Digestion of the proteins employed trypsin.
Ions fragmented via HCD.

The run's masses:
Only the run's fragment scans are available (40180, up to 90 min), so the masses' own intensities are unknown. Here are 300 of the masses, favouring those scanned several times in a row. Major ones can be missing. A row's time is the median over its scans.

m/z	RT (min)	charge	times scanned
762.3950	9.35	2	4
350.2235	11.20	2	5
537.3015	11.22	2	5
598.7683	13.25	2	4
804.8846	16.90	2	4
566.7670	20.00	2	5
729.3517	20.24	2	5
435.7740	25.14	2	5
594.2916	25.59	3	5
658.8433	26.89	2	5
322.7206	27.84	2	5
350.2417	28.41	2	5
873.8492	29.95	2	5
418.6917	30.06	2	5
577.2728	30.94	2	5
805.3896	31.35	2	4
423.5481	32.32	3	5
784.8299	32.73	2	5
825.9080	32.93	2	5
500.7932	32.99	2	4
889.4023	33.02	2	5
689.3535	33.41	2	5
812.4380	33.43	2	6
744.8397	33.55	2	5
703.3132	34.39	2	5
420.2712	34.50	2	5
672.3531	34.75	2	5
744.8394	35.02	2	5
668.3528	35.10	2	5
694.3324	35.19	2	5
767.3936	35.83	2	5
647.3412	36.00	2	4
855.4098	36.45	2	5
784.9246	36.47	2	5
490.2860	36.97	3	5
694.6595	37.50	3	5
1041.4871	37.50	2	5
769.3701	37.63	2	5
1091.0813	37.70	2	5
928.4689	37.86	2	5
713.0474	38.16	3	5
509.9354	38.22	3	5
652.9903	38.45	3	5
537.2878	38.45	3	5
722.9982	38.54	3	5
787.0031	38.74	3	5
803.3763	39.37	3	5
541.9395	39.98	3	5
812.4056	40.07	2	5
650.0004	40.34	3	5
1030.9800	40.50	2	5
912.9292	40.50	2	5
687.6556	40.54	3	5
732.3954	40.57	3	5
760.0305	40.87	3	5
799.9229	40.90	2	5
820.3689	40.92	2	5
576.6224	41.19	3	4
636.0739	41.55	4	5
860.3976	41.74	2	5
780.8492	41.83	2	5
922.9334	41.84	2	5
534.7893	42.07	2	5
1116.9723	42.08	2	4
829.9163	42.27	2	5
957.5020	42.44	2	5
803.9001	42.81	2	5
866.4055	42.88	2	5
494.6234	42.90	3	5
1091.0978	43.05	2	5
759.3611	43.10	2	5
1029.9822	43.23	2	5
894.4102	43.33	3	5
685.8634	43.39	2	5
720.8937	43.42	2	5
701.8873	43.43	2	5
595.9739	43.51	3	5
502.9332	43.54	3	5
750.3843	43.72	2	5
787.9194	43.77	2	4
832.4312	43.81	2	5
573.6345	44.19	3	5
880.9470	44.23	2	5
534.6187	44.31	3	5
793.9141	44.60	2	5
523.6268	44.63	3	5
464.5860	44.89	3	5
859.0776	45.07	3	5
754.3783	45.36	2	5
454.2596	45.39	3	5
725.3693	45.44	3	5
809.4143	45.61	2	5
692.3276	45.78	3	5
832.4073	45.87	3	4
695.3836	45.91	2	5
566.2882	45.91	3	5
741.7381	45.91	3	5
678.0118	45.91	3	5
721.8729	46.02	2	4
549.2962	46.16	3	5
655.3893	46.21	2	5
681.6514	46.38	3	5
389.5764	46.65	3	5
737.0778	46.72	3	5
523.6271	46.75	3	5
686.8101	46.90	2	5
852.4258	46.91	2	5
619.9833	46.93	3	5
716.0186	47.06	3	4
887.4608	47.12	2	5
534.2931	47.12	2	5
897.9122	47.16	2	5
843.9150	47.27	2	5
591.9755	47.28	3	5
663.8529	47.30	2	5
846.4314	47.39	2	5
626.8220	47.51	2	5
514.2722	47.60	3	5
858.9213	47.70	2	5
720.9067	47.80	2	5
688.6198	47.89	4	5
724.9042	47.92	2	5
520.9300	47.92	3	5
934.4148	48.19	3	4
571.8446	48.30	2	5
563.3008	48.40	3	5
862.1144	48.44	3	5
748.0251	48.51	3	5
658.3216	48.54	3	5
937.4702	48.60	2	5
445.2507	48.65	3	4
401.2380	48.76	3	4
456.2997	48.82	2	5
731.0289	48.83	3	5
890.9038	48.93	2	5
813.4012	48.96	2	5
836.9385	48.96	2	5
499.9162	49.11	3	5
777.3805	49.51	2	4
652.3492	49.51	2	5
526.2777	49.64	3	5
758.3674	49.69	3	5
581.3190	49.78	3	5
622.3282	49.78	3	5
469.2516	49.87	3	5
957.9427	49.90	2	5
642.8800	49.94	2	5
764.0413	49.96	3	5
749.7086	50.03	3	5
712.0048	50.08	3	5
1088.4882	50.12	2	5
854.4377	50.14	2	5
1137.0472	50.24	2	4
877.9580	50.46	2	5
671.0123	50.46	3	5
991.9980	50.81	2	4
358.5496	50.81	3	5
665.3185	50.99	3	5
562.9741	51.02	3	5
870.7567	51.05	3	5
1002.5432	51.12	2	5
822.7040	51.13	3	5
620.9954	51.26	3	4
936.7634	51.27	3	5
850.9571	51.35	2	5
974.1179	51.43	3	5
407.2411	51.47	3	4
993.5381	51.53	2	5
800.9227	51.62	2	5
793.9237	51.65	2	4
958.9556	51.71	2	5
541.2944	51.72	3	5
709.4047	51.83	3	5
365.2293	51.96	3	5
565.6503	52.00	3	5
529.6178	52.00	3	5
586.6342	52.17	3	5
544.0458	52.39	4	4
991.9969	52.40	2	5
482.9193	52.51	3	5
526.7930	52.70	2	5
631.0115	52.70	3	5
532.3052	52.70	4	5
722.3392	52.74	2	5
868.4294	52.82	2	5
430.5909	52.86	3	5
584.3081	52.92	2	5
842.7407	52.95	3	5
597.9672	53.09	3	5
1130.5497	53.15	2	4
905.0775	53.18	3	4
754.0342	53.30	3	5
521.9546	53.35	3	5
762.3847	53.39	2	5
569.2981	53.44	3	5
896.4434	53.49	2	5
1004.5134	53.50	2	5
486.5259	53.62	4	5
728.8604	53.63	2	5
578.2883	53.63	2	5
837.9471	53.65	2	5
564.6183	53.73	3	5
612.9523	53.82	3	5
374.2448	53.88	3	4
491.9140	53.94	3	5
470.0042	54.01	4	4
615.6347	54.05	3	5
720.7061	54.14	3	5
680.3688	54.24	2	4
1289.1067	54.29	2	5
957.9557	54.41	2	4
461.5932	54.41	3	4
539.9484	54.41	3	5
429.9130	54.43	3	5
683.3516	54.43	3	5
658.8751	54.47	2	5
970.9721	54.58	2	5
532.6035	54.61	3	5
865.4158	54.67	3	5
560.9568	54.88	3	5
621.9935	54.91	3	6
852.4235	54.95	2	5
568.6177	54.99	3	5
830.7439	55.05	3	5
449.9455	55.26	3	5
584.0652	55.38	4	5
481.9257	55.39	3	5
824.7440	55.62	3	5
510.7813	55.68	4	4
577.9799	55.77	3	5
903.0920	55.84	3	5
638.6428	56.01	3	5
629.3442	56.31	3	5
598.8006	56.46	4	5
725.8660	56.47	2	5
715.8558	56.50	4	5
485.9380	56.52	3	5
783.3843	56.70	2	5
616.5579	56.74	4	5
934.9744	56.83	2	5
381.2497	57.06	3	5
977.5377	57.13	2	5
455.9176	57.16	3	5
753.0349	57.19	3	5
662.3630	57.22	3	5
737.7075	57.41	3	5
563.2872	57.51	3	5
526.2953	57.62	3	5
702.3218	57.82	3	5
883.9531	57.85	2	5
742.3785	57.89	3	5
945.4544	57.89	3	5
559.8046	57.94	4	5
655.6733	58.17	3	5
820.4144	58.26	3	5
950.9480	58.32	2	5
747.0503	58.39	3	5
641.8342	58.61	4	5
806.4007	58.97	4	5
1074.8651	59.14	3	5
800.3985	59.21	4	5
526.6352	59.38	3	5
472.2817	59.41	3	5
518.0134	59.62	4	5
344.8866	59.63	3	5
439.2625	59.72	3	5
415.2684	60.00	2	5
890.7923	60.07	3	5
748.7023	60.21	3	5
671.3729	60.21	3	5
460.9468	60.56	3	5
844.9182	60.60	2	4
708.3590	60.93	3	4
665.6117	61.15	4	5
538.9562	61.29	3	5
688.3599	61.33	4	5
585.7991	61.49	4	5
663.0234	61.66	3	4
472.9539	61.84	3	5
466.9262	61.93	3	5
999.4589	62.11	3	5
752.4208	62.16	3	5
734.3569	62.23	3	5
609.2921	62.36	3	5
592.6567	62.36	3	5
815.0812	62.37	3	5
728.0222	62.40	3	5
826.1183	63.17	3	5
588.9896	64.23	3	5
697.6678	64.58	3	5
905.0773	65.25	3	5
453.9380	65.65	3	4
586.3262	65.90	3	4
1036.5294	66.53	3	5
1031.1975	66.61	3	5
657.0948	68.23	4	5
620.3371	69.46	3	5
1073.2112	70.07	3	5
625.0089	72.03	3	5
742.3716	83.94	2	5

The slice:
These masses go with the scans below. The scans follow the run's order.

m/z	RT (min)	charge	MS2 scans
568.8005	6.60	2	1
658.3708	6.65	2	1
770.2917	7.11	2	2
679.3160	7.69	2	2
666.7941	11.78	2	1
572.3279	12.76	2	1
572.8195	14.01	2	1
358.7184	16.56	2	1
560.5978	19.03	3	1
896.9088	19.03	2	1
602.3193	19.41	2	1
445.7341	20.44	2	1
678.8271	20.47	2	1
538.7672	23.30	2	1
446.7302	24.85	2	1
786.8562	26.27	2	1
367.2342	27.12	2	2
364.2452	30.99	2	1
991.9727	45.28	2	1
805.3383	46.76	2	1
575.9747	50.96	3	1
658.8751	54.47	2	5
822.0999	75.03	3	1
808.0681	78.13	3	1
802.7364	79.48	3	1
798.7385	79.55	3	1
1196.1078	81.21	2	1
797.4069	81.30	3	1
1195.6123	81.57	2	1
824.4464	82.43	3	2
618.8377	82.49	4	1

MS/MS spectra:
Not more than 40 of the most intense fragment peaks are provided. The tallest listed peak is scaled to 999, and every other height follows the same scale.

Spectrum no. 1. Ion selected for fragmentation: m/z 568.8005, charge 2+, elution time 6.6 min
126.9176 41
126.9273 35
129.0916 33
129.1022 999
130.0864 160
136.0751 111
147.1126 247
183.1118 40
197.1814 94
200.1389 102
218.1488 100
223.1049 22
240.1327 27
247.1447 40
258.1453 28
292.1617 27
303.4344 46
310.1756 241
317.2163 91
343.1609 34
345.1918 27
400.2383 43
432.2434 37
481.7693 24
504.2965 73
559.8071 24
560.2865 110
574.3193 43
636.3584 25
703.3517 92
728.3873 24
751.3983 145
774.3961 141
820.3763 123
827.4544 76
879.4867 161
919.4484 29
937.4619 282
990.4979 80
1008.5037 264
Candidate: KAYAEAADVAK
Estimated probability: 99%
Alternatives: -
Annotated peaks: 147.1126 (y1); 218.1488 (y2); 317.2163 (y3); 432.2434 (y4); 574.3193 (y6); 703.3517 (y7); 774.3961 (y8); 937.4619 (y9); 1008.5037 (y10); 200.1389 (b2); 820.3763 (b8); 919.4484 (b9); 990.4979 (b10); 129.1022 (y1-H2O); 130.0864 (y1-NH3); 183.1118 (b2-NH3); 345.1918 (b3-H2O); 560.2865 (precursor-NH3++); 343.1609 (int AEAA); 136.0751 (immonium Y)

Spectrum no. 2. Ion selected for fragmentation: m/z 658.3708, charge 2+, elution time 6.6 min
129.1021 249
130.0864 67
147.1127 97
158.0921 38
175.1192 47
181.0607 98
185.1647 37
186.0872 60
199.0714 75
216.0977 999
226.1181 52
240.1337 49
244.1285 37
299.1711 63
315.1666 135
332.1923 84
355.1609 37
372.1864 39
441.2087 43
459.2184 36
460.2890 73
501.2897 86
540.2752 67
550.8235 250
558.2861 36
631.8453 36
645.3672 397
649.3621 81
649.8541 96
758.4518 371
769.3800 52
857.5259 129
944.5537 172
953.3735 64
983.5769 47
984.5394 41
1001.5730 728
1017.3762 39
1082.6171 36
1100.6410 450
Candidate: SQVGSVIGQKGQK
Estimated probability: 99%
Alternatives: -
Annotated peaks: 147.1127 (y1); 332.1923 (y3); 460.2890 (y4); 645.3672 (y6); 758.4518 (y7); 857.5259 (y8); 944.5537 (y9); 1001.5730 (y10); 501.2897 (y10++); 1100.6410 (y11); 550.8235 (y11++); 216.0977 (b2); 315.1666 (b3); 372.1864 (b4); 459.2184 (b5); 558.2861 (b6); 984.5394 (b10); 129.1021 (y1-H2O); 130.0864 (y1-NH3); 199.0714 (b2-NH3); 355.1609 (b4-NH3); 441.2087 (b5-H2O); 540.2752 (b6-H2O); 649.3621 (precursor-H2O++); 649.8541 (precursor-NH3++); 158.0921 (int GQ-CO); 186.0872 (int GQ); 226.1181 (int VGS-H2O); 244.1285 (int VGS); 299.1711 (int IGQ)

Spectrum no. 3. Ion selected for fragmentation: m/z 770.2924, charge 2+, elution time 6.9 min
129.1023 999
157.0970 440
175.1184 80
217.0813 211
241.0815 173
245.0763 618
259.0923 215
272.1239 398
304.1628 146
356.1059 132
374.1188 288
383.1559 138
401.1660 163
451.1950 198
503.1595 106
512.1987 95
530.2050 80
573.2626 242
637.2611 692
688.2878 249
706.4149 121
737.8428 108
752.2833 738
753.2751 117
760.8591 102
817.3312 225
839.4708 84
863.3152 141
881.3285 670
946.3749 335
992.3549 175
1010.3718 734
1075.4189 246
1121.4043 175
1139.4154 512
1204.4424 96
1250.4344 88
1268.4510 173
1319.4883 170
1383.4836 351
Candidate: GVDEEEEDGEM(ox)RE
Estimated probability: 99%
Alternatives: -
Annotated peaks: 304.1628 (y2); 451.1950 (y3); 637.2611 (y5); 752.2833 (y6); 881.3285 (y7); 1010.3718 (y8); 1139.4154 (y9); 1268.4510 (y10); 1383.4836 (y11); 157.0970 (b2); 272.1239 (b3); 401.1660 (b4); 530.2050 (b5); 573.2626 (y5-CH4SO); 688.2878 (y6-CH4SO); 817.3312 (y7-CH4SO); 863.3152 (y7-H2O); 946.3749 (y8-CH4SO); 992.3549 (y8-H2O); 1075.4189 (y9-CH4SO); 1121.4043 (y9-H2O); 1319.4883 (y11-CH4SO); 383.1559 (b4-H2O); 512.1987 (b5-H2O); 129.1023 (a2); 217.0813 (int DE-CO); 241.0815 (int EE-H2O); 245.0763 (int DE); 259.0923 (int EE); 356.1059 (int DEE-H2O); 374.1188 (int DEE); 503.1595 (int DEEE)

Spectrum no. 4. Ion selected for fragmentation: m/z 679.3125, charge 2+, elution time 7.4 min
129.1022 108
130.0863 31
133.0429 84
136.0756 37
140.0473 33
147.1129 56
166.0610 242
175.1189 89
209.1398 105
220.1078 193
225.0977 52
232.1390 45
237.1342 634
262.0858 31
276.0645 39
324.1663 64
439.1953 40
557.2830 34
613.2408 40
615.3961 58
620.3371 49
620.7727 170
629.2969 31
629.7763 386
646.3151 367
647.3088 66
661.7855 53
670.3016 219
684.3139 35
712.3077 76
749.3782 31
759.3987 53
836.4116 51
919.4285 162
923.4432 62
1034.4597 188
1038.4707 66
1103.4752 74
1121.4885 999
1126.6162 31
Candidate: VHSDC(cam)LPGSTER
Estimated probability: 99%
Alternatives: -
Annotated peaks: 175.1189 (y1); 646.3151 (y6); 759.3987 (y7); 919.4285 (y8); 1034.4597 (y9); 1121.4885 (y10); 629.7763 (y11++); 237.1342 (b2); 324.1663 (b3); 439.1953 (b4); 712.3077 (b6); 1103.4752 (y10-H2O); 620.7727 (y11-H2O++); 209.1398 (a2); 684.3139 (a6); 670.3016 (precursor-H2O++); 225.0977 (int HS); 276.0645 (int DC(cam)); 133.0429 (immonium C(cam))

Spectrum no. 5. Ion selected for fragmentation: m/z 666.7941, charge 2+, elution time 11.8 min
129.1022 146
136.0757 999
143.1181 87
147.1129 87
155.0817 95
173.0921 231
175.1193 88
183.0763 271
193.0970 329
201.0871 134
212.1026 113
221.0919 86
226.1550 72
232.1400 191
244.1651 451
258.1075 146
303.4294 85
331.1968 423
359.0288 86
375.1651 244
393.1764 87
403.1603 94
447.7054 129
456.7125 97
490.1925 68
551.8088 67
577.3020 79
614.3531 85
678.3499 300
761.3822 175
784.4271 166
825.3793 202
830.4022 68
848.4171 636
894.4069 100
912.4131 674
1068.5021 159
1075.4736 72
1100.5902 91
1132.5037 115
Candidate: EAGYSM(ox)TM(ox)VSPK
Estimated probability: 99%
Alternatives: -
Annotated peaks: 147.1129 (y1); 244.1651 (y2); 331.1968 (y3); 577.3020 (y5); 678.3499 (y6); 825.3793 (y7); 912.4131 (y8); 456.7125 (y8++); 1075.4736 (y9); 1132.5037 (y10); 201.0871 (b2); 258.1075 (b3); 129.1022 (y1-H2O); 226.1550 (y2-H2O); 614.3531 (y6-CH4SO); 761.3822 (y7-CH4SO); 848.4171 (y8-CH4SO); 894.4069 (y8-H2O); 447.7054 (y8-H2O++); 1068.5021 (y10-CH4SO); 183.0763 (b2-H2O); 403.1603 (b4-H2O); 490.1925 (b5-H2O); 173.0921 (a2); 193.0970 (int GY-CO); 221.0919 (int GY); 136.0757 (immonium Y)

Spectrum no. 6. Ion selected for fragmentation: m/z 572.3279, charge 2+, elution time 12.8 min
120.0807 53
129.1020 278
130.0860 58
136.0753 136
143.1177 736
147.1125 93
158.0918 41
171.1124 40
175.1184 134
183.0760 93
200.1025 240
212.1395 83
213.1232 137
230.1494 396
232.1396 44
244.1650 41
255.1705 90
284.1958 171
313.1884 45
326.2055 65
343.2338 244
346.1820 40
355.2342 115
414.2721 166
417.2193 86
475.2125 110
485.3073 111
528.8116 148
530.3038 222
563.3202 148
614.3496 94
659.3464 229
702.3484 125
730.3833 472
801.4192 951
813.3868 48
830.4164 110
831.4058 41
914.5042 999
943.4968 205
Candidate: TKLAAELANGR
Estimated probability: 50%
Alternatives: TKLAAEIANGR (50%)
Leucine and isoleucine cannot be told apart here.
Annotated peaks for the first candidate: 175.1184 (y1); 232.1396 (y2); 346.1820 (y3); 417.2193 (y4); 530.3038 (y5); 659.3464 (y6); 730.3833 (y7); 801.4192 (y8); 914.5042 (y9); 230.1494 (b2); 343.2338 (b3); 414.2721 (b4); 485.3073 (b5); 614.3496 (b6); 158.0918 (y1-NH3); 212.1395 (b2-H2O); 213.1232 (b2-NH3); 326.2055 (b3-NH3); 563.3202 (precursor-H2O++)

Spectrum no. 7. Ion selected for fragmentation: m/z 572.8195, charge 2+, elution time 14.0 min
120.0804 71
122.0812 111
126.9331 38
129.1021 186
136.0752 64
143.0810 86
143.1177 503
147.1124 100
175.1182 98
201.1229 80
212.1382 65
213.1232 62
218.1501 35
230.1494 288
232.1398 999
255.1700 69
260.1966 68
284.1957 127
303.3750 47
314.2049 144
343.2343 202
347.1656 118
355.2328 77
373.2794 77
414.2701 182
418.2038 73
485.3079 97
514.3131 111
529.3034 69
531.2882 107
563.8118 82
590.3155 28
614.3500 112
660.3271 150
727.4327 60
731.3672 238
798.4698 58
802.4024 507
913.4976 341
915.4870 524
Candidate: TKLAAELAN(deam)GR
Estimated probability: 50%
Alternatives: TKLAAEIAN(deam)GR (50%)
Leucine and isoleucine cannot be told apart here.
Annotated peaks for the first candidate: 175.1182 (y1); 232.1398 (y2); 347.1656 (y3); 418.2038 (y4); 531.2882 (y5); 660.3271 (y6); 731.3672 (y7); 802.4024 (y8); 915.4870 (y9); 230.1494 (b2); 343.2343 (b3); 414.2701 (b4); 485.3079 (b5); 614.3500 (b6); 727.4327 (b7); 798.4698 (b8); 913.4976 (b9); 212.1382 (b2-H2O); 213.1232 (b2-NH3); 563.8118 (precursor-H2O++); 143.0810 (int AA)

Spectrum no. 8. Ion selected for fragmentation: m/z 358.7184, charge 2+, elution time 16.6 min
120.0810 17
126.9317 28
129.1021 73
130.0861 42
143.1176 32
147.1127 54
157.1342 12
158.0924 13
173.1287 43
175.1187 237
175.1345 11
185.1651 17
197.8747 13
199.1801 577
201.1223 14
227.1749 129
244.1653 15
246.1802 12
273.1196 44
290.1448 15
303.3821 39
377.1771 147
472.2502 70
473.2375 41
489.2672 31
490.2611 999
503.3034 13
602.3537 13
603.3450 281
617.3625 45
Candidate: unknown

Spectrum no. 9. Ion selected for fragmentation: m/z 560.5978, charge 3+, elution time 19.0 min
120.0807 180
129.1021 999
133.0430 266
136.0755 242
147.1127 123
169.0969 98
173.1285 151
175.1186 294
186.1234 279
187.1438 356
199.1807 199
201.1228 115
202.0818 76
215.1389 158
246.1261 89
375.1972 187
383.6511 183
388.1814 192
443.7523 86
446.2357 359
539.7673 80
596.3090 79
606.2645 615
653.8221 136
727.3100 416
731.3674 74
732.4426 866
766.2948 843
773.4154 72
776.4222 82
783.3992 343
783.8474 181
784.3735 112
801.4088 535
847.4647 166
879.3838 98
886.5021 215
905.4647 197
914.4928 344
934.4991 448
Candidate: LIDRDTSIC(cam)C(cam)AAER
Estimated probability: 99%
Alternatives: -
Annotated peaks: 175.1186 (y1); 375.1972 (y3); 446.2357 (y4); 606.2645 (y5); 766.2948 (y6); 383.6511 (y6++); 879.3838 (y7); 727.3100 (y12++); 783.8474 (y13++); 801.4088 (b7); 914.4928 (b8); 783.3992 (b7-H2O); 199.1807 (a2); 773.4154 (a7); 886.5021 (a8); 173.1285 (int SI-CO); 201.1228 (int SI); 133.0430 (immonium C(cam))
Probably mixed in: GKSDPYAIIR [z=2] - 186.1234 (b2); 388.1814 (b4); 732.4426 (y6); 847.4647 (y7); 934.4991 (y8)

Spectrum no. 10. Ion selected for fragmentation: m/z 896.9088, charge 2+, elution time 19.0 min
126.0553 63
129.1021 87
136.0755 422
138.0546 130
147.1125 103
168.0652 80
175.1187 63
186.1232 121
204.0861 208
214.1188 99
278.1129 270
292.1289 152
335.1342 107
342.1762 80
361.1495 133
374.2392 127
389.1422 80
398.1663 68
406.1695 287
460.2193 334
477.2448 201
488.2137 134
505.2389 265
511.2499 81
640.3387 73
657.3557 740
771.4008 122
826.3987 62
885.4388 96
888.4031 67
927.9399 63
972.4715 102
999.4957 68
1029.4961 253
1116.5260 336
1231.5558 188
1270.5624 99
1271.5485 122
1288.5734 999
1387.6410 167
Candidate: AGYNVGDSGSNNPGENIK
Estimated probability: 99%
Alternatives: -
Annotated peaks: 147.1125 (y1); 374.2392 (y3); 657.3557 (y6); 771.4008 (y7); 885.4388 (y8); 972.4715 (y9); 1029.4961 (y10); 1116.5260 (y11); 1231.5558 (y12); 1288.5734 (y13); 1387.6410 (y14); 292.1289 (b3); 406.1695 (b4); 505.2389 (b5); 129.1021 (y1-H2O); 1270.5624 (y13-H2O); 1271.5485 (y13-NH3); 389.1422 (b4-NH3); 488.2137 (b5-NH3); 477.2448 (a5); 186.1232 (int NV-CO); 214.1188 (int NV); 278.1129 (int YN); 335.1342 (int GYN); 398.1663 (int NPGE); 511.2499 (int PGENI); 136.0755 (immonium Y)

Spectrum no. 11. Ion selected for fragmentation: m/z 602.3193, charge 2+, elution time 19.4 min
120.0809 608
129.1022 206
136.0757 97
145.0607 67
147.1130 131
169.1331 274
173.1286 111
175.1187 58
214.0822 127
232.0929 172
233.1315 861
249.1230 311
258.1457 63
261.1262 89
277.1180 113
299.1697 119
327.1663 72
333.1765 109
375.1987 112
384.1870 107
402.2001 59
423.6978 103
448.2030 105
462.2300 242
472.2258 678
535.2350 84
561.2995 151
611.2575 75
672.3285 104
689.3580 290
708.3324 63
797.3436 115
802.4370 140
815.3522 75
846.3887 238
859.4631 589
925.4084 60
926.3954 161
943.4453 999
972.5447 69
Candidate: SGSLGIQVSGGNK
Estimated probability: 99%
Alternatives: -
Annotated peaks: 147.1130 (y1); 375.1987 (y4); 462.2300 (y5); 561.2995 (y6); 689.3580 (y7); 802.4370 (y8); 859.4631 (y9); 972.5447 (y10); 145.0607 (b2); 232.0929 (b3); 402.2001 (b5); 129.1022 (y1-H2O); 672.3285 (y7-NH3); 214.0822 (b3-H2O); 327.1663 (b4-H2O); 384.1870 (b5-H2O); 258.1457 (int GSL); 299.1697 (int GIQ)

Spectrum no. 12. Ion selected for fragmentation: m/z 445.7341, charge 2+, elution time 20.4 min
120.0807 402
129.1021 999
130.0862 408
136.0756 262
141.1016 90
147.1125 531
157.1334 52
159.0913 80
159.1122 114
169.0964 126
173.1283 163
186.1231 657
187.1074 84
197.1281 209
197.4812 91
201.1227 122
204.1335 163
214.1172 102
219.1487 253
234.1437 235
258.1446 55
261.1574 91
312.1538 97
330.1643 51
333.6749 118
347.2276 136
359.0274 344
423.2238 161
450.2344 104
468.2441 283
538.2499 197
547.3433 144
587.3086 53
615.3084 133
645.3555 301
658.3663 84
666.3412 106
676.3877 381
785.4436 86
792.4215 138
Candidate: (pyro)-QIKDFEK
Estimated probability: 95%
Alternatives: -
Annotated peaks: 147.1125 (y1); 423.2238 (y3); 538.2499 (y4); 666.3412 (y5); 333.6749 (y5++); 468.2441 (b4); 615.3084 (b5); 129.1021 (y1-H2O); 130.0862 (y1-NH3); 258.1446 (y2-H2O); 450.2344 (b4-H2O); 197.1281 (a2); 120.0807 (immonium F)

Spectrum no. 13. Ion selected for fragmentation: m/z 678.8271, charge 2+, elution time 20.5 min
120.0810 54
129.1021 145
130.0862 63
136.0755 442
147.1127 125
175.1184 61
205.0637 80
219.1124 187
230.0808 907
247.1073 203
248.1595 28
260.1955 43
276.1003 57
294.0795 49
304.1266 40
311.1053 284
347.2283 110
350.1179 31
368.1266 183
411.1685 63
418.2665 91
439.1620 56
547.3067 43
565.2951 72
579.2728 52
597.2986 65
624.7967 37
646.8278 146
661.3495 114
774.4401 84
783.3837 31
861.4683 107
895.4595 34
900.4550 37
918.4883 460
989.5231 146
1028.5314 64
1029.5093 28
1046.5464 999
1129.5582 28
Candidate: YM(ox)GAGSLNEASIK
Estimated probability: 99%
Alternatives: -
Annotated peaks: 147.1127 (y1); 260.1955 (y2); 347.2283 (y3); 418.2665 (y4); 547.3067 (y5); 661.3495 (y6); 774.4401 (y7); 861.4683 (y8); 918.4883 (y9); 989.5231 (y10); 1046.5464 (y11); 597.2986 (y12++); 311.1053 (b2); 368.1266 (b3); 439.1620 (b4); 129.1021 (y1-H2O); 130.0862 (y1-NH3); 1028.5314 (y11-H2O); 565.2951 (y12-CH4SO++); 247.1073 (b2-CH4SO); 304.1266 (b3-CH4SO); 350.1179 (b3-H2O); 411.1685 (a4); 646.8278 (precursor-CH4SO++); 205.0637 (int M(ox)G); 276.1003 (int M(ox)GA); 136.0755 (immonium Y)

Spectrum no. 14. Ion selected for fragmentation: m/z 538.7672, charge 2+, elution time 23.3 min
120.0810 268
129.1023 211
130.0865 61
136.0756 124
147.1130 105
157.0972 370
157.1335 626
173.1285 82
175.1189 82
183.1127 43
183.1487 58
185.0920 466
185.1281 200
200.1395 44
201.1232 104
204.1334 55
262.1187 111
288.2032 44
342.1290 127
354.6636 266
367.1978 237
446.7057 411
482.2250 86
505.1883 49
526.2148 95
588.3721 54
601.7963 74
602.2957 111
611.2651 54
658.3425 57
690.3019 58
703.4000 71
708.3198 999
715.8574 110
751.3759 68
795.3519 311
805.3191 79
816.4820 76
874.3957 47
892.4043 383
Candidate: ALPSPEDYGK
Estimated probability: 99%
Alternatives: -
Annotated peaks: 147.1130 (y1); 204.1334 (y2); 367.1978 (y3); 482.2250 (y4); 611.2651 (y5); 708.3198 (y6); 354.6636 (y6++); 795.3519 (y7); 892.4043 (y8); 446.7057 (y8++); 185.1281 (b2); 129.1023 (y1-H2O); 130.0865 (y1-NH3); 874.3957 (y8-H2O); 157.1335 (a2); 157.0972 (int PS-CO); 185.0920 (int PS); 342.1290 (int PED); 526.2148 (int PSPED); 136.0756 (immonium Y)

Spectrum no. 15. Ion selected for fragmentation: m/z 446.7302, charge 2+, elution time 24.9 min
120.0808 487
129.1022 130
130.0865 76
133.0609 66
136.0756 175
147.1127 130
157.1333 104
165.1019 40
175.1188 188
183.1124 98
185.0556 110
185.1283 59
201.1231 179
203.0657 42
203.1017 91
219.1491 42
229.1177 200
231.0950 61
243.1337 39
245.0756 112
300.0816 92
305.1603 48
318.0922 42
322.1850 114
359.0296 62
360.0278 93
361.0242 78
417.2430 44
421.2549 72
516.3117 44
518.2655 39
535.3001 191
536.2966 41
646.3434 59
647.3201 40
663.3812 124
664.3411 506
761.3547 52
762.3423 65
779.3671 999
Candidate: IDENVFR
Estimated probability: 99%
Alternatives: -
Annotated peaks: 175.1188 (y1); 322.1850 (y2); 421.2549 (y3); 535.3001 (y4); 664.3411 (y5); 779.3671 (y6); 229.1177 (b2); 305.1603 (y2-NH3); 647.3201 (y5-NH3); 761.3547 (y6-H2O); 762.3423 (y6-NH3); 201.1231 (a2); 245.0756 (int DE); 120.0808 (immonium F)

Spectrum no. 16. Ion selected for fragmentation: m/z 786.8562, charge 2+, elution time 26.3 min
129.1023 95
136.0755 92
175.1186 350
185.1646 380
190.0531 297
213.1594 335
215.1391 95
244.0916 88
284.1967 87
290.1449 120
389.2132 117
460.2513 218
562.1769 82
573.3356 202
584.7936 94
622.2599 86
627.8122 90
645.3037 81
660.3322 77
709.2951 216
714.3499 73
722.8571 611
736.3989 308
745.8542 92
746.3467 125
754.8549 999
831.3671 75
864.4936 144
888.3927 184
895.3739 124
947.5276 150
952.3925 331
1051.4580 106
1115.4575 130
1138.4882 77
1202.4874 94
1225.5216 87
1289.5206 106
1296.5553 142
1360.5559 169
Candidate: (ac)-M(ox)ENEM(ox)KYLAVDR
Estimated probability: 99%
Alternatives: -
Annotated peaks: 175.1186 (y1); 290.1449 (y2); 389.2132 (y3); 460.2513 (y4); 573.3356 (y5); 736.3989 (y6); 864.4936 (y7); 627.8122 (y10++); 190.0531 (b1); 562.1769 (b4); 947.5276 (y8-CH4SO); 754.8549 (precursor-CH4SO++); 284.1967 (int LAV); 136.0755 (immonium Y)

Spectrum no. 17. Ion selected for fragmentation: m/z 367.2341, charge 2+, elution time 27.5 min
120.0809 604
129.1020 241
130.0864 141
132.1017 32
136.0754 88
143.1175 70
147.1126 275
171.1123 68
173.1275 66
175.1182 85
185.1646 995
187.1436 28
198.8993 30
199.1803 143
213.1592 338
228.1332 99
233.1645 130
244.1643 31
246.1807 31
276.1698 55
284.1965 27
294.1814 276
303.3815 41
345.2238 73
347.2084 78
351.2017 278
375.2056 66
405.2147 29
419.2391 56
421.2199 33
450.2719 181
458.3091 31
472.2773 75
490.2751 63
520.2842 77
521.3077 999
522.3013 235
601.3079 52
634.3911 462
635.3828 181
Candidate: VLAVGFK
Estimated probability: 99%
Alternatives: -
Annotated peaks: 147.1126 (y1); 294.1814 (y2); 351.2017 (y3); 450.2719 (y4); 521.3077 (y5); 634.3911 (y6); 213.1592 (b2); 284.1965 (b3); 129.1020 (y1-H2O); 130.0864 (y1-NH3); 276.1698 (y2-H2O); 185.1646 (a2); 143.1175 (int AV-CO); 171.1123 (int AV); 228.1332 (int AVG); 120.0809 (immonium F)

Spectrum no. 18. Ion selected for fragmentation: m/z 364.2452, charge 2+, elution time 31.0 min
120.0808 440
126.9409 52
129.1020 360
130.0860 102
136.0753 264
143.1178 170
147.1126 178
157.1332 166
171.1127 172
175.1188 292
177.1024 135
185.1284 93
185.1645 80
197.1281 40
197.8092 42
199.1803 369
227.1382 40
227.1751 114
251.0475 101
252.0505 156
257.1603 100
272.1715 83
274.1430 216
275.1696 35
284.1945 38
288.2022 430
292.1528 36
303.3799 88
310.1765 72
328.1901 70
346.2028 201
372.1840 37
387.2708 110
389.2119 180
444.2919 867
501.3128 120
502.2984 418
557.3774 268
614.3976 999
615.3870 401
Candidate: LGIGIVR
Estimated probability: 15%
Alternatives: LGLGLVR (15%); IGLGIVR (15%); LGLGIVR (15%); another sequence or form (40%)
Leucine and isoleucine cannot be told apart here.
Annotated peaks for the first candidate: 175.1188 (y1); 387.2708 (y3); 444.2919 (y4); 557.3774 (y5); 614.3976 (y6); 171.1127 (b2); 284.1945 (b3); 257.1603 (y2-NH3); 143.1178 (a2)

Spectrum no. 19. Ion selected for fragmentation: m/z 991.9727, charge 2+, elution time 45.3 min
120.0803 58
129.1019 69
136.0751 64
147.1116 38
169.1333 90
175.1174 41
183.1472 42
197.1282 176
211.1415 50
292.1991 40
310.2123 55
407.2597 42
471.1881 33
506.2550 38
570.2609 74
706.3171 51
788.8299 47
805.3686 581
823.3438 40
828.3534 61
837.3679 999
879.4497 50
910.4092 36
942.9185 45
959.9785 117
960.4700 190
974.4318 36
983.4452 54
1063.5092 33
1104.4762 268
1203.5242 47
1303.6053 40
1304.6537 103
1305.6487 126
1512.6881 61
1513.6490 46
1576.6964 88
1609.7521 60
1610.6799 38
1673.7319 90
Candidate: VPLPPM(ox)EVPLSGTRDDED
Estimated probability: 60%
Alternatives: another sequence or form (40%)
Annotated peaks: 1104.4762 (y10); 1576.6964 (y14); 1673.7319 (y15); 837.3679 (y15++); 197.1282 (b2); 310.2123 (b3); 407.2597 (b4); 805.3686 (y15-CH4SO++); 828.3534 (y15-H2O++); 292.1991 (b3-H2O); 169.1333 (a2); 983.4452 (precursor-NH3++); 183.1472 (int PL-CO); 211.1415 (int PL); 471.1881 (int PPM(ox)E); 570.2609 (int PPM(ox)EV)

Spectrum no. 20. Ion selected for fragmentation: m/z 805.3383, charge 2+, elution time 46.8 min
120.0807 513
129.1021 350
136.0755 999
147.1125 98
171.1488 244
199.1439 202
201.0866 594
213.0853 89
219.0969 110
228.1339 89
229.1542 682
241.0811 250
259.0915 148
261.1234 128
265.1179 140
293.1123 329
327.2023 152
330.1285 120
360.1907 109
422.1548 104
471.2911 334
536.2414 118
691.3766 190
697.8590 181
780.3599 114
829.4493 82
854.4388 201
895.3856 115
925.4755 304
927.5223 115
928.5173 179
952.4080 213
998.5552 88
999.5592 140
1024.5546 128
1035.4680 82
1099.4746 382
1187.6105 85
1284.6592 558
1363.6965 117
Candidate: M(ox)FKDEIDGFYEEA
Estimated probability: 85%
Alternatives: another sequence or form (15%)
Annotated peaks: 219.0969 (y2); 780.3599 (b6); 895.3856 (b7); 952.4080 (b8); 1099.4746 (b9); 201.0866 (y2-H2O); 330.1285 (y3-H2O); 422.1548 (int YEE); 120.0807 (immonium F); 136.0755 (immonium Y)

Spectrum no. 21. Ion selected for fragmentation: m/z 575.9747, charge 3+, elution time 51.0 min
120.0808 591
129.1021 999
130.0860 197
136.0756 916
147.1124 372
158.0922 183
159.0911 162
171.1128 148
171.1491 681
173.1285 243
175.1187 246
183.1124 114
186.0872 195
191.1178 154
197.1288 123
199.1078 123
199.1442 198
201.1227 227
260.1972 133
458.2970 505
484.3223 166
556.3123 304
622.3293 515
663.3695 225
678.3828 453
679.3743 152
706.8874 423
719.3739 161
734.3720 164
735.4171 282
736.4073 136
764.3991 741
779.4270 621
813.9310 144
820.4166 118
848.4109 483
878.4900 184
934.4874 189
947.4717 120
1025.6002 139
Candidate: KLAQDYEVTGYPTLK
Estimated probability: 99%
Alternatives: -
Annotated peaks: 147.1124 (y1); 260.1972 (y2); 458.2970 (y4); 678.3828 (y6); 779.4270 (y7); 878.4900 (y8); 556.3123 (b5); 719.3739 (b6); 848.4109 (b7); 947.4717 (b8); 129.1021 (y1-H2O); 130.0860 (y1-NH3); 820.4166 (a7); 136.0756 (immonium Y)

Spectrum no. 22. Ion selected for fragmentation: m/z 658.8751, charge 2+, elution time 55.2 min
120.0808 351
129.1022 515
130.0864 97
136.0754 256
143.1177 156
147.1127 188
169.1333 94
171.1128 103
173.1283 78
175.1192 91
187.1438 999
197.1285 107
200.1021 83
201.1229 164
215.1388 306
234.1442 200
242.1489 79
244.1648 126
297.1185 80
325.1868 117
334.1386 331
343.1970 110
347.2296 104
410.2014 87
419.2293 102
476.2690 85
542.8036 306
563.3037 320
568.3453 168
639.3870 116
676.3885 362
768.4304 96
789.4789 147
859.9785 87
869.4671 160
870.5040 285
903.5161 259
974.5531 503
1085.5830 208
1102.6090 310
Candidate: TLQANLLSEISK
Estimated probability: 99%
Alternatives: -
Annotated peaks: 147.1127 (y1); 234.1442 (y2); 347.2296 (y3); 476.2690 (y4); 563.3037 (y5); 676.3885 (y6); 789.4789 (y7); 903.5161 (y8); 974.5531 (y9); 1102.6090 (y10); 215.1388 (b2); 343.1970 (b3); 129.1022 (y1-H2O); 130.0864 (y1-NH3); 1085.5830 (y10-NH3); 542.8036 (y10-H2O++); 197.1285 (b2-H2O); 325.1868 (b3-H2O); 187.1438 (a2); 173.1283 (int LS-CO); 200.1021 (int QA); 201.1229 (int LS); 242.1489 (int LQ)

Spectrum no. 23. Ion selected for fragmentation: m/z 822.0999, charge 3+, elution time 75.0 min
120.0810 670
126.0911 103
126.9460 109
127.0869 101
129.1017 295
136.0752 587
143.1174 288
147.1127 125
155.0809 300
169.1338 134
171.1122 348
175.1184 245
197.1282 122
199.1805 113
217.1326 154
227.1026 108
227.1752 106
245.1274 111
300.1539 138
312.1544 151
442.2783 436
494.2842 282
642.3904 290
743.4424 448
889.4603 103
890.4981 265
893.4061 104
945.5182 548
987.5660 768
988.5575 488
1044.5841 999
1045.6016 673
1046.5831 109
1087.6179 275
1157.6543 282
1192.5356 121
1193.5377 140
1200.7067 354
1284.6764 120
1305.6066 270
Candidate: GLEIGM(ox)AHGYFLIGPFTSLGPLR picked at isotope +2
Estimated probability: 90%
Alternatives: GLEIGMAH(ox)GYFLIGPFTSLGPLR picked at isotope +2 (5%)
Same sequence; the site is what is uncertain.
Annotated peaks for the first candidate: 175.1184 (y1); 442.2783 (y4); 642.3904 (y6); 743.4424 (y7); 890.4981 (y8); 987.5660 (y9); 494.2842 (y9++); 1044.5841 (y10); 1157.6543 (y11); 171.1122 (b2); 300.1539 (b3); 1192.5356 (b11); 1305.6066 (b12); 143.1174 (a2); 127.0869 (int GP-CO); 155.0809 (int GP); 199.1805 (int LI-CO); 217.1326 (int PF-CO); 227.1752 (int LI); 245.1274 (int PF); 120.0810 (immonium F); 136.0752 (immonium Y); 1193.5377 (b11 isotope)

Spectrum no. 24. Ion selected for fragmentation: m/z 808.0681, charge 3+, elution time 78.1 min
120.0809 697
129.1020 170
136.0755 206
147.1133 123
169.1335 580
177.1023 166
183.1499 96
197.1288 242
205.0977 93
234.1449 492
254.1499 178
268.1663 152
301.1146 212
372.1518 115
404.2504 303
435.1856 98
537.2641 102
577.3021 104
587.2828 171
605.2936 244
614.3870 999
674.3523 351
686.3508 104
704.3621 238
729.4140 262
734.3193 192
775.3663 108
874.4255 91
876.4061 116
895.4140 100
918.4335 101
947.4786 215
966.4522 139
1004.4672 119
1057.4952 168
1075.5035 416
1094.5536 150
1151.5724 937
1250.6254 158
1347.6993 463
Candidate: TGFEGLVGDQAPVGFW(diox)DPLGLSK
Estimated probability: 90%
Alternatives: -
Annotated peaks: 147.1133 (y1); 234.1449 (y2); 404.2504 (y4); 614.3870 (y6); 729.4140 (y7); 947.4786 (y8); 1094.5536 (y9); 1151.5724 (y10); 1347.6993 (y12); 674.3523 (y12++); 435.1856 (b4); 605.2936 (b6); 704.3621 (b7); 876.4061 (b9); 1004.4672 (b10); 1075.5035 (b11); 129.1020 (y1-H2O); 587.2828 (b6-H2O); 686.3508 (b7-H2O); 1057.4952 (b11-H2O); 577.3021 (a6); 169.1335 (int PV-CO); 177.1023 (int GF-CO); 197.1288 (int PV); 205.0977 (int GF); 254.1499 (int PVG); 268.1663 (int APV); 301.1146 (int GDQ); 372.1518 (int GDQA); 734.3193 (int PVGFW(diox)D); 120.0809 (immonium F)

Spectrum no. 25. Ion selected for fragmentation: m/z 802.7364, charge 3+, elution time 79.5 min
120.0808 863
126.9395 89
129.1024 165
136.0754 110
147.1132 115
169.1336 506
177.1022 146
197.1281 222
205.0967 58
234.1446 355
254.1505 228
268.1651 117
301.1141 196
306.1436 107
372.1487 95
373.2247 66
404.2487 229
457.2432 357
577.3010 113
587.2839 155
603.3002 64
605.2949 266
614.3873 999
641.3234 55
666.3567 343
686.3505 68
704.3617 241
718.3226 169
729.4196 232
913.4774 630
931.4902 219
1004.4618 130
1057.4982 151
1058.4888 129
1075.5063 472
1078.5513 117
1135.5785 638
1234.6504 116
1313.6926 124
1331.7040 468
Against scan 24, the neutral mass is about 16.00 Da lighter. Shared peaks include that scan's b7, b10, b11, y1, y2, y4, y6 and y7. Shifted by that mass, divided by the ion's charge: scan 24's y8 to 931.4902, y9 to 1078.5513, y10 to 1135.5785, y12 to 1331.7040, y12++ to 666.3567.
Candidate: TGFEGLVGDQAPVGFW(ox)DPLGLSK
Estimated probability: 90%
Alternatives: -
Annotated peaks: 147.1132 (y1); 234.1446 (y2); 404.2487 (y4); 614.3873 (y6); 729.4196 (y7); 931.4902 (y8); 1078.5513 (y9); 1135.5785 (y10); 1234.6504 (y11); 1331.7040 (y12); 666.3567 (y12++); 306.1436 (b3); 605.2949 (b6); 704.3617 (b7); 1004.4618 (b10); 1075.5063 (b11); 129.1024 (y1-H2O); 913.4774 (y8-H2O); 457.2432 (y8-H2O++); 1313.6926 (y12-H2O); 587.2839 (b6-H2O); 686.3505 (b7-H2O); 1057.4982 (b11-H2O); 1058.4888 (b11-NH3); 577.3010 (a6); 169.1336 (int PV-CO); 177.1022 (int GF-CO); 197.1281 (int PV); 205.0967 (int GF); 254.1505 (int PVG); 268.1651 (int APV); 301.1141 (int GDQ); 372.1487 (int GDQA); 718.3226 (int PVGFW(ox)D); 120.0808 (immonium F)

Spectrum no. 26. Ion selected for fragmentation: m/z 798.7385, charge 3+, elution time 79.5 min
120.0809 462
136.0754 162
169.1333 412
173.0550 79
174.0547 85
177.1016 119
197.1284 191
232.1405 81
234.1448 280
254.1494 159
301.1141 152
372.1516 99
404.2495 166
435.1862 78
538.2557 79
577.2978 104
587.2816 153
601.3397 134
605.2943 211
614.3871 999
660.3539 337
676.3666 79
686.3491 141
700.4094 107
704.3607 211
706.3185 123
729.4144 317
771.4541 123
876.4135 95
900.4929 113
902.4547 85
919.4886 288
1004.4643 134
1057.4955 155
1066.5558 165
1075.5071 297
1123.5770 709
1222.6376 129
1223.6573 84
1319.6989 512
Relative to scan 25, the neutral mass is about 11.99 Da lighter. Shared peaks include scan 25's b6, b7, b10, b11, y2, y4, y6 and y7. Moved by the same mass: that scan's y8 to 919.4886, y9 to 1066.5558, y10 to 1123.5770, y11 to 1222.6376, y12 to 1319.6989.
Candidate: TGFEGLVGDQAPVGFW(kyn)DPLGLSK
Estimated probability: 90%
Alternatives: -
Annotated peaks: 234.1448 (y2); 404.2495 (y4); 614.3871 (y6); 729.4144 (y7); 919.4886 (y8); 1066.5558 (y9); 1123.5770 (y10); 1222.6376 (y11); 1319.6989 (y12); 660.3539 (y12++); 435.1862 (b4); 605.2943 (b6); 704.3607 (b7); 876.4135 (b9); 1004.4643 (b10); 1075.5071 (b11); 902.4547 (y8-NH3); 587.2816 (b6-H2O); 686.3491 (b7-H2O); 1057.4955 (b11-H2O); 577.2978 (a6); 676.3666 (a7); 169.1333 (int PV-CO); 173.0550 (int GD); 197.1284 (int PV); 254.1494 (int PVG); 301.1141 (int GDQ); 372.1516 (int GDQA); 706.3185 (int PVGFW(kyn)D); 120.0809 (immonium F)

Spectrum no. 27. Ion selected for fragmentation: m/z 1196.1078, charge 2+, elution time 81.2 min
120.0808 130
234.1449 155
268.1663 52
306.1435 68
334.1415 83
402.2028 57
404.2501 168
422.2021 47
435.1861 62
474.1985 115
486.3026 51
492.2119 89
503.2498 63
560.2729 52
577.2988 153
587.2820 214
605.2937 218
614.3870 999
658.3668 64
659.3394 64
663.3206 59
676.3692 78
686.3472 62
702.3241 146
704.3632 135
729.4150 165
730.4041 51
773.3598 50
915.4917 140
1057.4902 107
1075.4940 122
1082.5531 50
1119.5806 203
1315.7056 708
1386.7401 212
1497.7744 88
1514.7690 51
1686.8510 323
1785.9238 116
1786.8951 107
Candidate: TGFEGLVGDQAPVGFWDPLGLSK picked at isotope +1
Estimated probability: 99%
Alternatives: -
Annotated peaks: 234.1449 (y2); 404.2501 (y4); 614.3870 (y6); 729.4150 (y7); 915.4917 (y8); 1119.5806 (y10); 1315.7056 (y12); 1386.7401 (y13); 1686.8510 (y16); 1785.9238 (y17); 306.1435 (b3); 435.1861 (b4); 492.2119 (b5); 605.2937 (b6); 704.3632 (b7); 1075.4940 (b11); 1497.7744 (y14-NH3); 474.1985 (b5-H2O); 587.2820 (b6-H2O); 686.3472 (b7-H2O); 1057.4902 (b11-H2O); 577.2988 (a6); 676.3692 (a7); 268.1663 (int APV); 334.1415 (int GFE); 702.3241 (int PVGFWD); 120.0808 (immonium F)

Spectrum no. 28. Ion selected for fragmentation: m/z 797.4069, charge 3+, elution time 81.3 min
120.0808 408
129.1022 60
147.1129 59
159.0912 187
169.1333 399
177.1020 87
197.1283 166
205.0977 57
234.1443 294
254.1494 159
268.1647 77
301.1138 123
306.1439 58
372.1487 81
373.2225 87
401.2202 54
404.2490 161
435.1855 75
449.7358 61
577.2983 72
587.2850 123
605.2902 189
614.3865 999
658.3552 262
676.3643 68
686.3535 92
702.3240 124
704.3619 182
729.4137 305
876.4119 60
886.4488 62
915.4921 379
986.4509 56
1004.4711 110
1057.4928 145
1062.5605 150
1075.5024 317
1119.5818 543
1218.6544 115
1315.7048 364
Against scan 26, the neutral mass is about 3.99 Da lighter. The peaks in common include that scan's b7, b9, b10, b11, y2, y4, y6 and y7. Shifted by that mass: that scan's y8 to 915.4921, y9 to 1062.5605, y10 to 1119.5818, y11 to 1218.6544, y12 to 1315.7048.
Candidate: TGFEGLVGDQAPVGFWDPLGLSK
Estimated probability: 99%
Alternatives: -
Annotated peaks: 147.1129 (y1); 234.1443 (y2); 404.2490 (y4); 614.3865 (y6); 729.4137 (y7); 915.4921 (y8); 1062.5605 (y9); 1119.5818 (y10); 1218.6544 (y11); 1315.7048 (y12); 658.3552 (y12++); 306.1439 (b3); 435.1855 (b4); 605.2902 (b6); 704.3619 (b7); 876.4119 (b9); 1004.4711 (b10); 1075.5024 (b11); 129.1022 (y1-H2O); 449.7358 (y8-NH3++); 587.2850 (b6-H2O); 686.3535 (b7-H2O); 986.4509 (b10-H2O); 1057.4928 (b11-H2O); 577.2983 (a6); 676.3643 (a7); 169.1333 (int PV-CO); 177.1020 (int GF-CO); 197.1283 (int PV); 205.0977 (int GF); 254.1494 (int PVG); 268.1647 (int APV); 301.1138 (int GDQ); 372.1487 (int GDQA); 401.2202 (int PVGF); 702.3240 (int PVGFWD); 120.0808 (immonium F); 159.0912 (immonium W)

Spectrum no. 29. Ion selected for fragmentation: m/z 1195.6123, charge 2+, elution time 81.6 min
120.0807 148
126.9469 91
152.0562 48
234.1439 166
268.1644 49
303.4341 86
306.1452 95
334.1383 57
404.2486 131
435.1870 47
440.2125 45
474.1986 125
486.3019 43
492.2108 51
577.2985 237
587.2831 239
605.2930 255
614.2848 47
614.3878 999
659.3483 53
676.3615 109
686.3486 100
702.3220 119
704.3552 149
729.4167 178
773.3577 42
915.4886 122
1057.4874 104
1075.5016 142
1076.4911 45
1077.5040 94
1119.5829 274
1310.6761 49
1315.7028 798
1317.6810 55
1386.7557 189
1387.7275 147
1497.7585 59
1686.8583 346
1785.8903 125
The same neutral mass as scan 28, in a different charge state and at about the same time. Recurring here: scan 28's b11, y2, y4, y6, y7, y8, y10 and y12.
Candidate: TGFEGLVGDQAPVGFWDPLGLSK
Estimated probability: 90%
Alternatives: -
Annotated peaks: 234.1439 (y2); 404.2486 (y4); 614.3878 (y6); 729.4167 (y7); 915.4886 (y8); 1119.5829 (y10); 1315.7028 (y12); 1386.7557 (y13); 1686.8583 (y16); 1785.8903 (y17); 306.1452 (b3); 435.1870 (b4); 492.2108 (b5); 605.2930 (b6); 704.3552 (b7); 1075.5016 (b11); 1497.7585 (y14-NH3); 474.1986 (b5-H2O); 587.2831 (b6-H2O); 686.3486 (b7-H2O); 1057.4874 (b11-H2O); 577.2985 (a6); 676.3615 (a7); 268.1644 (int APV); 334.1383 (int GFE); 702.3220 (int PVGFWD); 120.0807 (immonium F)

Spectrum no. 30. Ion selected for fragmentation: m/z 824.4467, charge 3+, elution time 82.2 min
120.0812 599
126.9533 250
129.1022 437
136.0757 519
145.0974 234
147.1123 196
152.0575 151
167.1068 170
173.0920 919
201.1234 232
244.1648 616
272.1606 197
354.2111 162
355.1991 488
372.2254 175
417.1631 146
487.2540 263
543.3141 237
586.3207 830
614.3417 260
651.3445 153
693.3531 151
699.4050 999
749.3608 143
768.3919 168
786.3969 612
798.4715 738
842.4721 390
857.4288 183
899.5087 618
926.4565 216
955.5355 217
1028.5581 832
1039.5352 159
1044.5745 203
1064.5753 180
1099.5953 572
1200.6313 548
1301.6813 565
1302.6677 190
Candidate: TAVTDAAGVASLLTTAETVIVDQPK
Estimated probability: 99%
Alternatives: -
Annotated peaks: 147.1123 (y1); 244.1648 (y2); 372.2254 (y3); 487.2540 (y4); 586.3207 (y5); 699.4050 (y6); 798.4715 (y7); 899.5087 (y8); 1028.5581 (y9); 1099.5953 (y10); 1200.6313 (y11); 1301.6813 (y12); 651.3445 (y12++); 173.0920 (b2); 272.1606 (b3); 786.3969 (b9); 857.4288 (b10); 129.1022 (y1-H2O); 354.2111 (y3-H2O); 355.1991 (b4-H2O); 768.3919 (b9-H2O); 926.4565 (b11-H2O); 1039.5352 (b12-H2O); 145.0974 (a2); 201.1234 (int VT)

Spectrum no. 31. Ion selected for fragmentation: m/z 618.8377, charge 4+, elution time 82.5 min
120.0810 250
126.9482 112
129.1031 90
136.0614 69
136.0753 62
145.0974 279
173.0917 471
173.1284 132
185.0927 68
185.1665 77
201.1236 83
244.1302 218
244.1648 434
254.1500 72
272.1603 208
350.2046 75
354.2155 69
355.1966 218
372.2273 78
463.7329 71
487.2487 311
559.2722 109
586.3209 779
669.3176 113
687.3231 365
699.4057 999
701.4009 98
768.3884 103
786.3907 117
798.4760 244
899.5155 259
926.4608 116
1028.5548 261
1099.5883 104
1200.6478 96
Candidate: TAVTDAAGVASLLTTAETVIVDQPK picked at isotope +1
Estimated probability: 99%
Alternatives: -
Annotated peaks: 244.1648 (y2); 372.2273 (y3); 487.2487 (y4); 244.1302 (y4++); 586.3209 (y5); 699.4057 (y6); 350.2046 (y6++); 798.4760 (y7); 899.5155 (y8); 1028.5548 (y9); 1099.5883 (y10); 1200.6478 (y11); 173.0917 (b2); 272.1603 (b3); 559.2722 (b6); 687.3231 (b8); 786.3907 (b9); 129.1031 (y1-H2O); 354.2155 (y3-H2O); 254.1500 (b3-H2O); 355.1966 (b4-H2O); 669.3176 (b8-H2O); 768.3884 (b9-H2O); 926.4608 (b11-H2O); 145.0974 (a2); 173.1284 (int VT-CO); 201.1236 (int VT)

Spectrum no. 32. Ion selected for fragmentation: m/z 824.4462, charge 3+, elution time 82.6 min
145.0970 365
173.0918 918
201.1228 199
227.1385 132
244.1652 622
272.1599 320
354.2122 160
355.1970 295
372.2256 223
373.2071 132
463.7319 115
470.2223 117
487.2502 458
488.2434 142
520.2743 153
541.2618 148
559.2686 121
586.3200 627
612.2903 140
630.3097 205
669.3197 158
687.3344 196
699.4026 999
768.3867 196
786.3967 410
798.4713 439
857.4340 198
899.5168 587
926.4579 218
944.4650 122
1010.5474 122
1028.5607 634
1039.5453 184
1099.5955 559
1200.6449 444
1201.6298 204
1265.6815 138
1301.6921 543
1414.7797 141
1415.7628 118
The same precursor as scan 30 and at about the same time. Recurring here: that scan's y5, y6, y7, y8, y9, y10, y11 and y12.
Candidate: TAVTDAAGVASLLTTAETVIVDQPK
Estimated probability: 99%
Alternatives: -
Annotated peaks: 244.1652 (y2); 372.2256 (y3); 487.2502 (y4); 586.3200 (y5); 699.4026 (y6); 798.4713 (y7); 899.5168 (y8); 1028.5607 (y9); 1099.5955 (y10); 1200.6449 (y11); 1301.6921 (y12); 1414.7797 (y13); 173.0918 (b2); 272.1599 (b3); 373.2071 (b4); 559.2686 (b6); 630.3097 (b7); 687.3344 (b8); 786.3967 (b9); 857.4340 (b10); 944.4650 (b11); 227.1385 (y2-NH3); 354.2122 (y3-H2O); 1010.5474 (y9-H2O); 355.1970 (b4-H2O); 470.2223 (b5-H2O); 541.2618 (b6-H2O); 669.3197 (b8-H2O); 768.3867 (b9-H2O); 926.4579 (b11-H2O); 1039.5453 (b12-H2O); 145.0970 (a2); 201.1228 (int VT)

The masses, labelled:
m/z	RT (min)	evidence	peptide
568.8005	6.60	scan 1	KAYAEAADVAK
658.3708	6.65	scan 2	SQVGSVIGQKGQK
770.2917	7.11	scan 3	GVDEEEEDGEM(ox)RE
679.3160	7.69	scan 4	VHSDC(cam)LPGSTER
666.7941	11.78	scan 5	EAGYSM(ox)TM(ox)VSPK
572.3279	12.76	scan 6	TKLAAELANGR (I or L uncertain)
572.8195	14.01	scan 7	TKLAAELAN(deam)GR (I or L uncertain)
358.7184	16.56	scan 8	unassigned
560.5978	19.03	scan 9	LIDRDTSIC(cam)C(cam)AAER
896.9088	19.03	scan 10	AGYNVGDSGSNNPGENIK
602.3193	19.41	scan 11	SGSLGIQVSGGNK
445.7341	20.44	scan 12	(pyro)-QIKDFEK
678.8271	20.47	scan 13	YM(ox)GAGSLNEASIK
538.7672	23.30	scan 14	ALPSPEDYGK
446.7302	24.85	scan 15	IDENVFR
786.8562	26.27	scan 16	(ac)-M(ox)ENEM(ox)KYLAVDR
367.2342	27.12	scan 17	VLAVGFK
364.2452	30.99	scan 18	LGIGIVR (only a guess)
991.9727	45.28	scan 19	VPLPPM(ox)EVPLSGTRDDED (uncertain)
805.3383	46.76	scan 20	M(ox)FKDEIDGFYEEA
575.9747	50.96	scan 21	KLAQDYEVTGYPTLK
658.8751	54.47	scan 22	TLQANLLSEISK
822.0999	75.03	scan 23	GLEIGM(ox)AHGYFLIGPFTSLGPLR picked at isotope +2 (site uncertain)
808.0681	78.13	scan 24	TGFEGLVGDQAPVGFW(diox)DPLGLSK
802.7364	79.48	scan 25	TGFEGLVGDQAPVGFW(ox)DPLGLSK
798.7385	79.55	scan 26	TGFEGLVGDQAPVGFW(kyn)DPLGLSK
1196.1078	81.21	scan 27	TGFEGLVGDQAPVGFWDPLGLSK picked at isotope +1
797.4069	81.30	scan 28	TGFEGLVGDQAPVGFWDPLGLSK
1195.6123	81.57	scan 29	TGFEGLVGDQAPVGFWDPLGLSK
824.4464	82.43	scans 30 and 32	TAVTDAAGVASLLTTAETVIVDQPK
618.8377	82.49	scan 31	TAVTDAAGVASLLTTAETVIVDQPK picked at isotope +1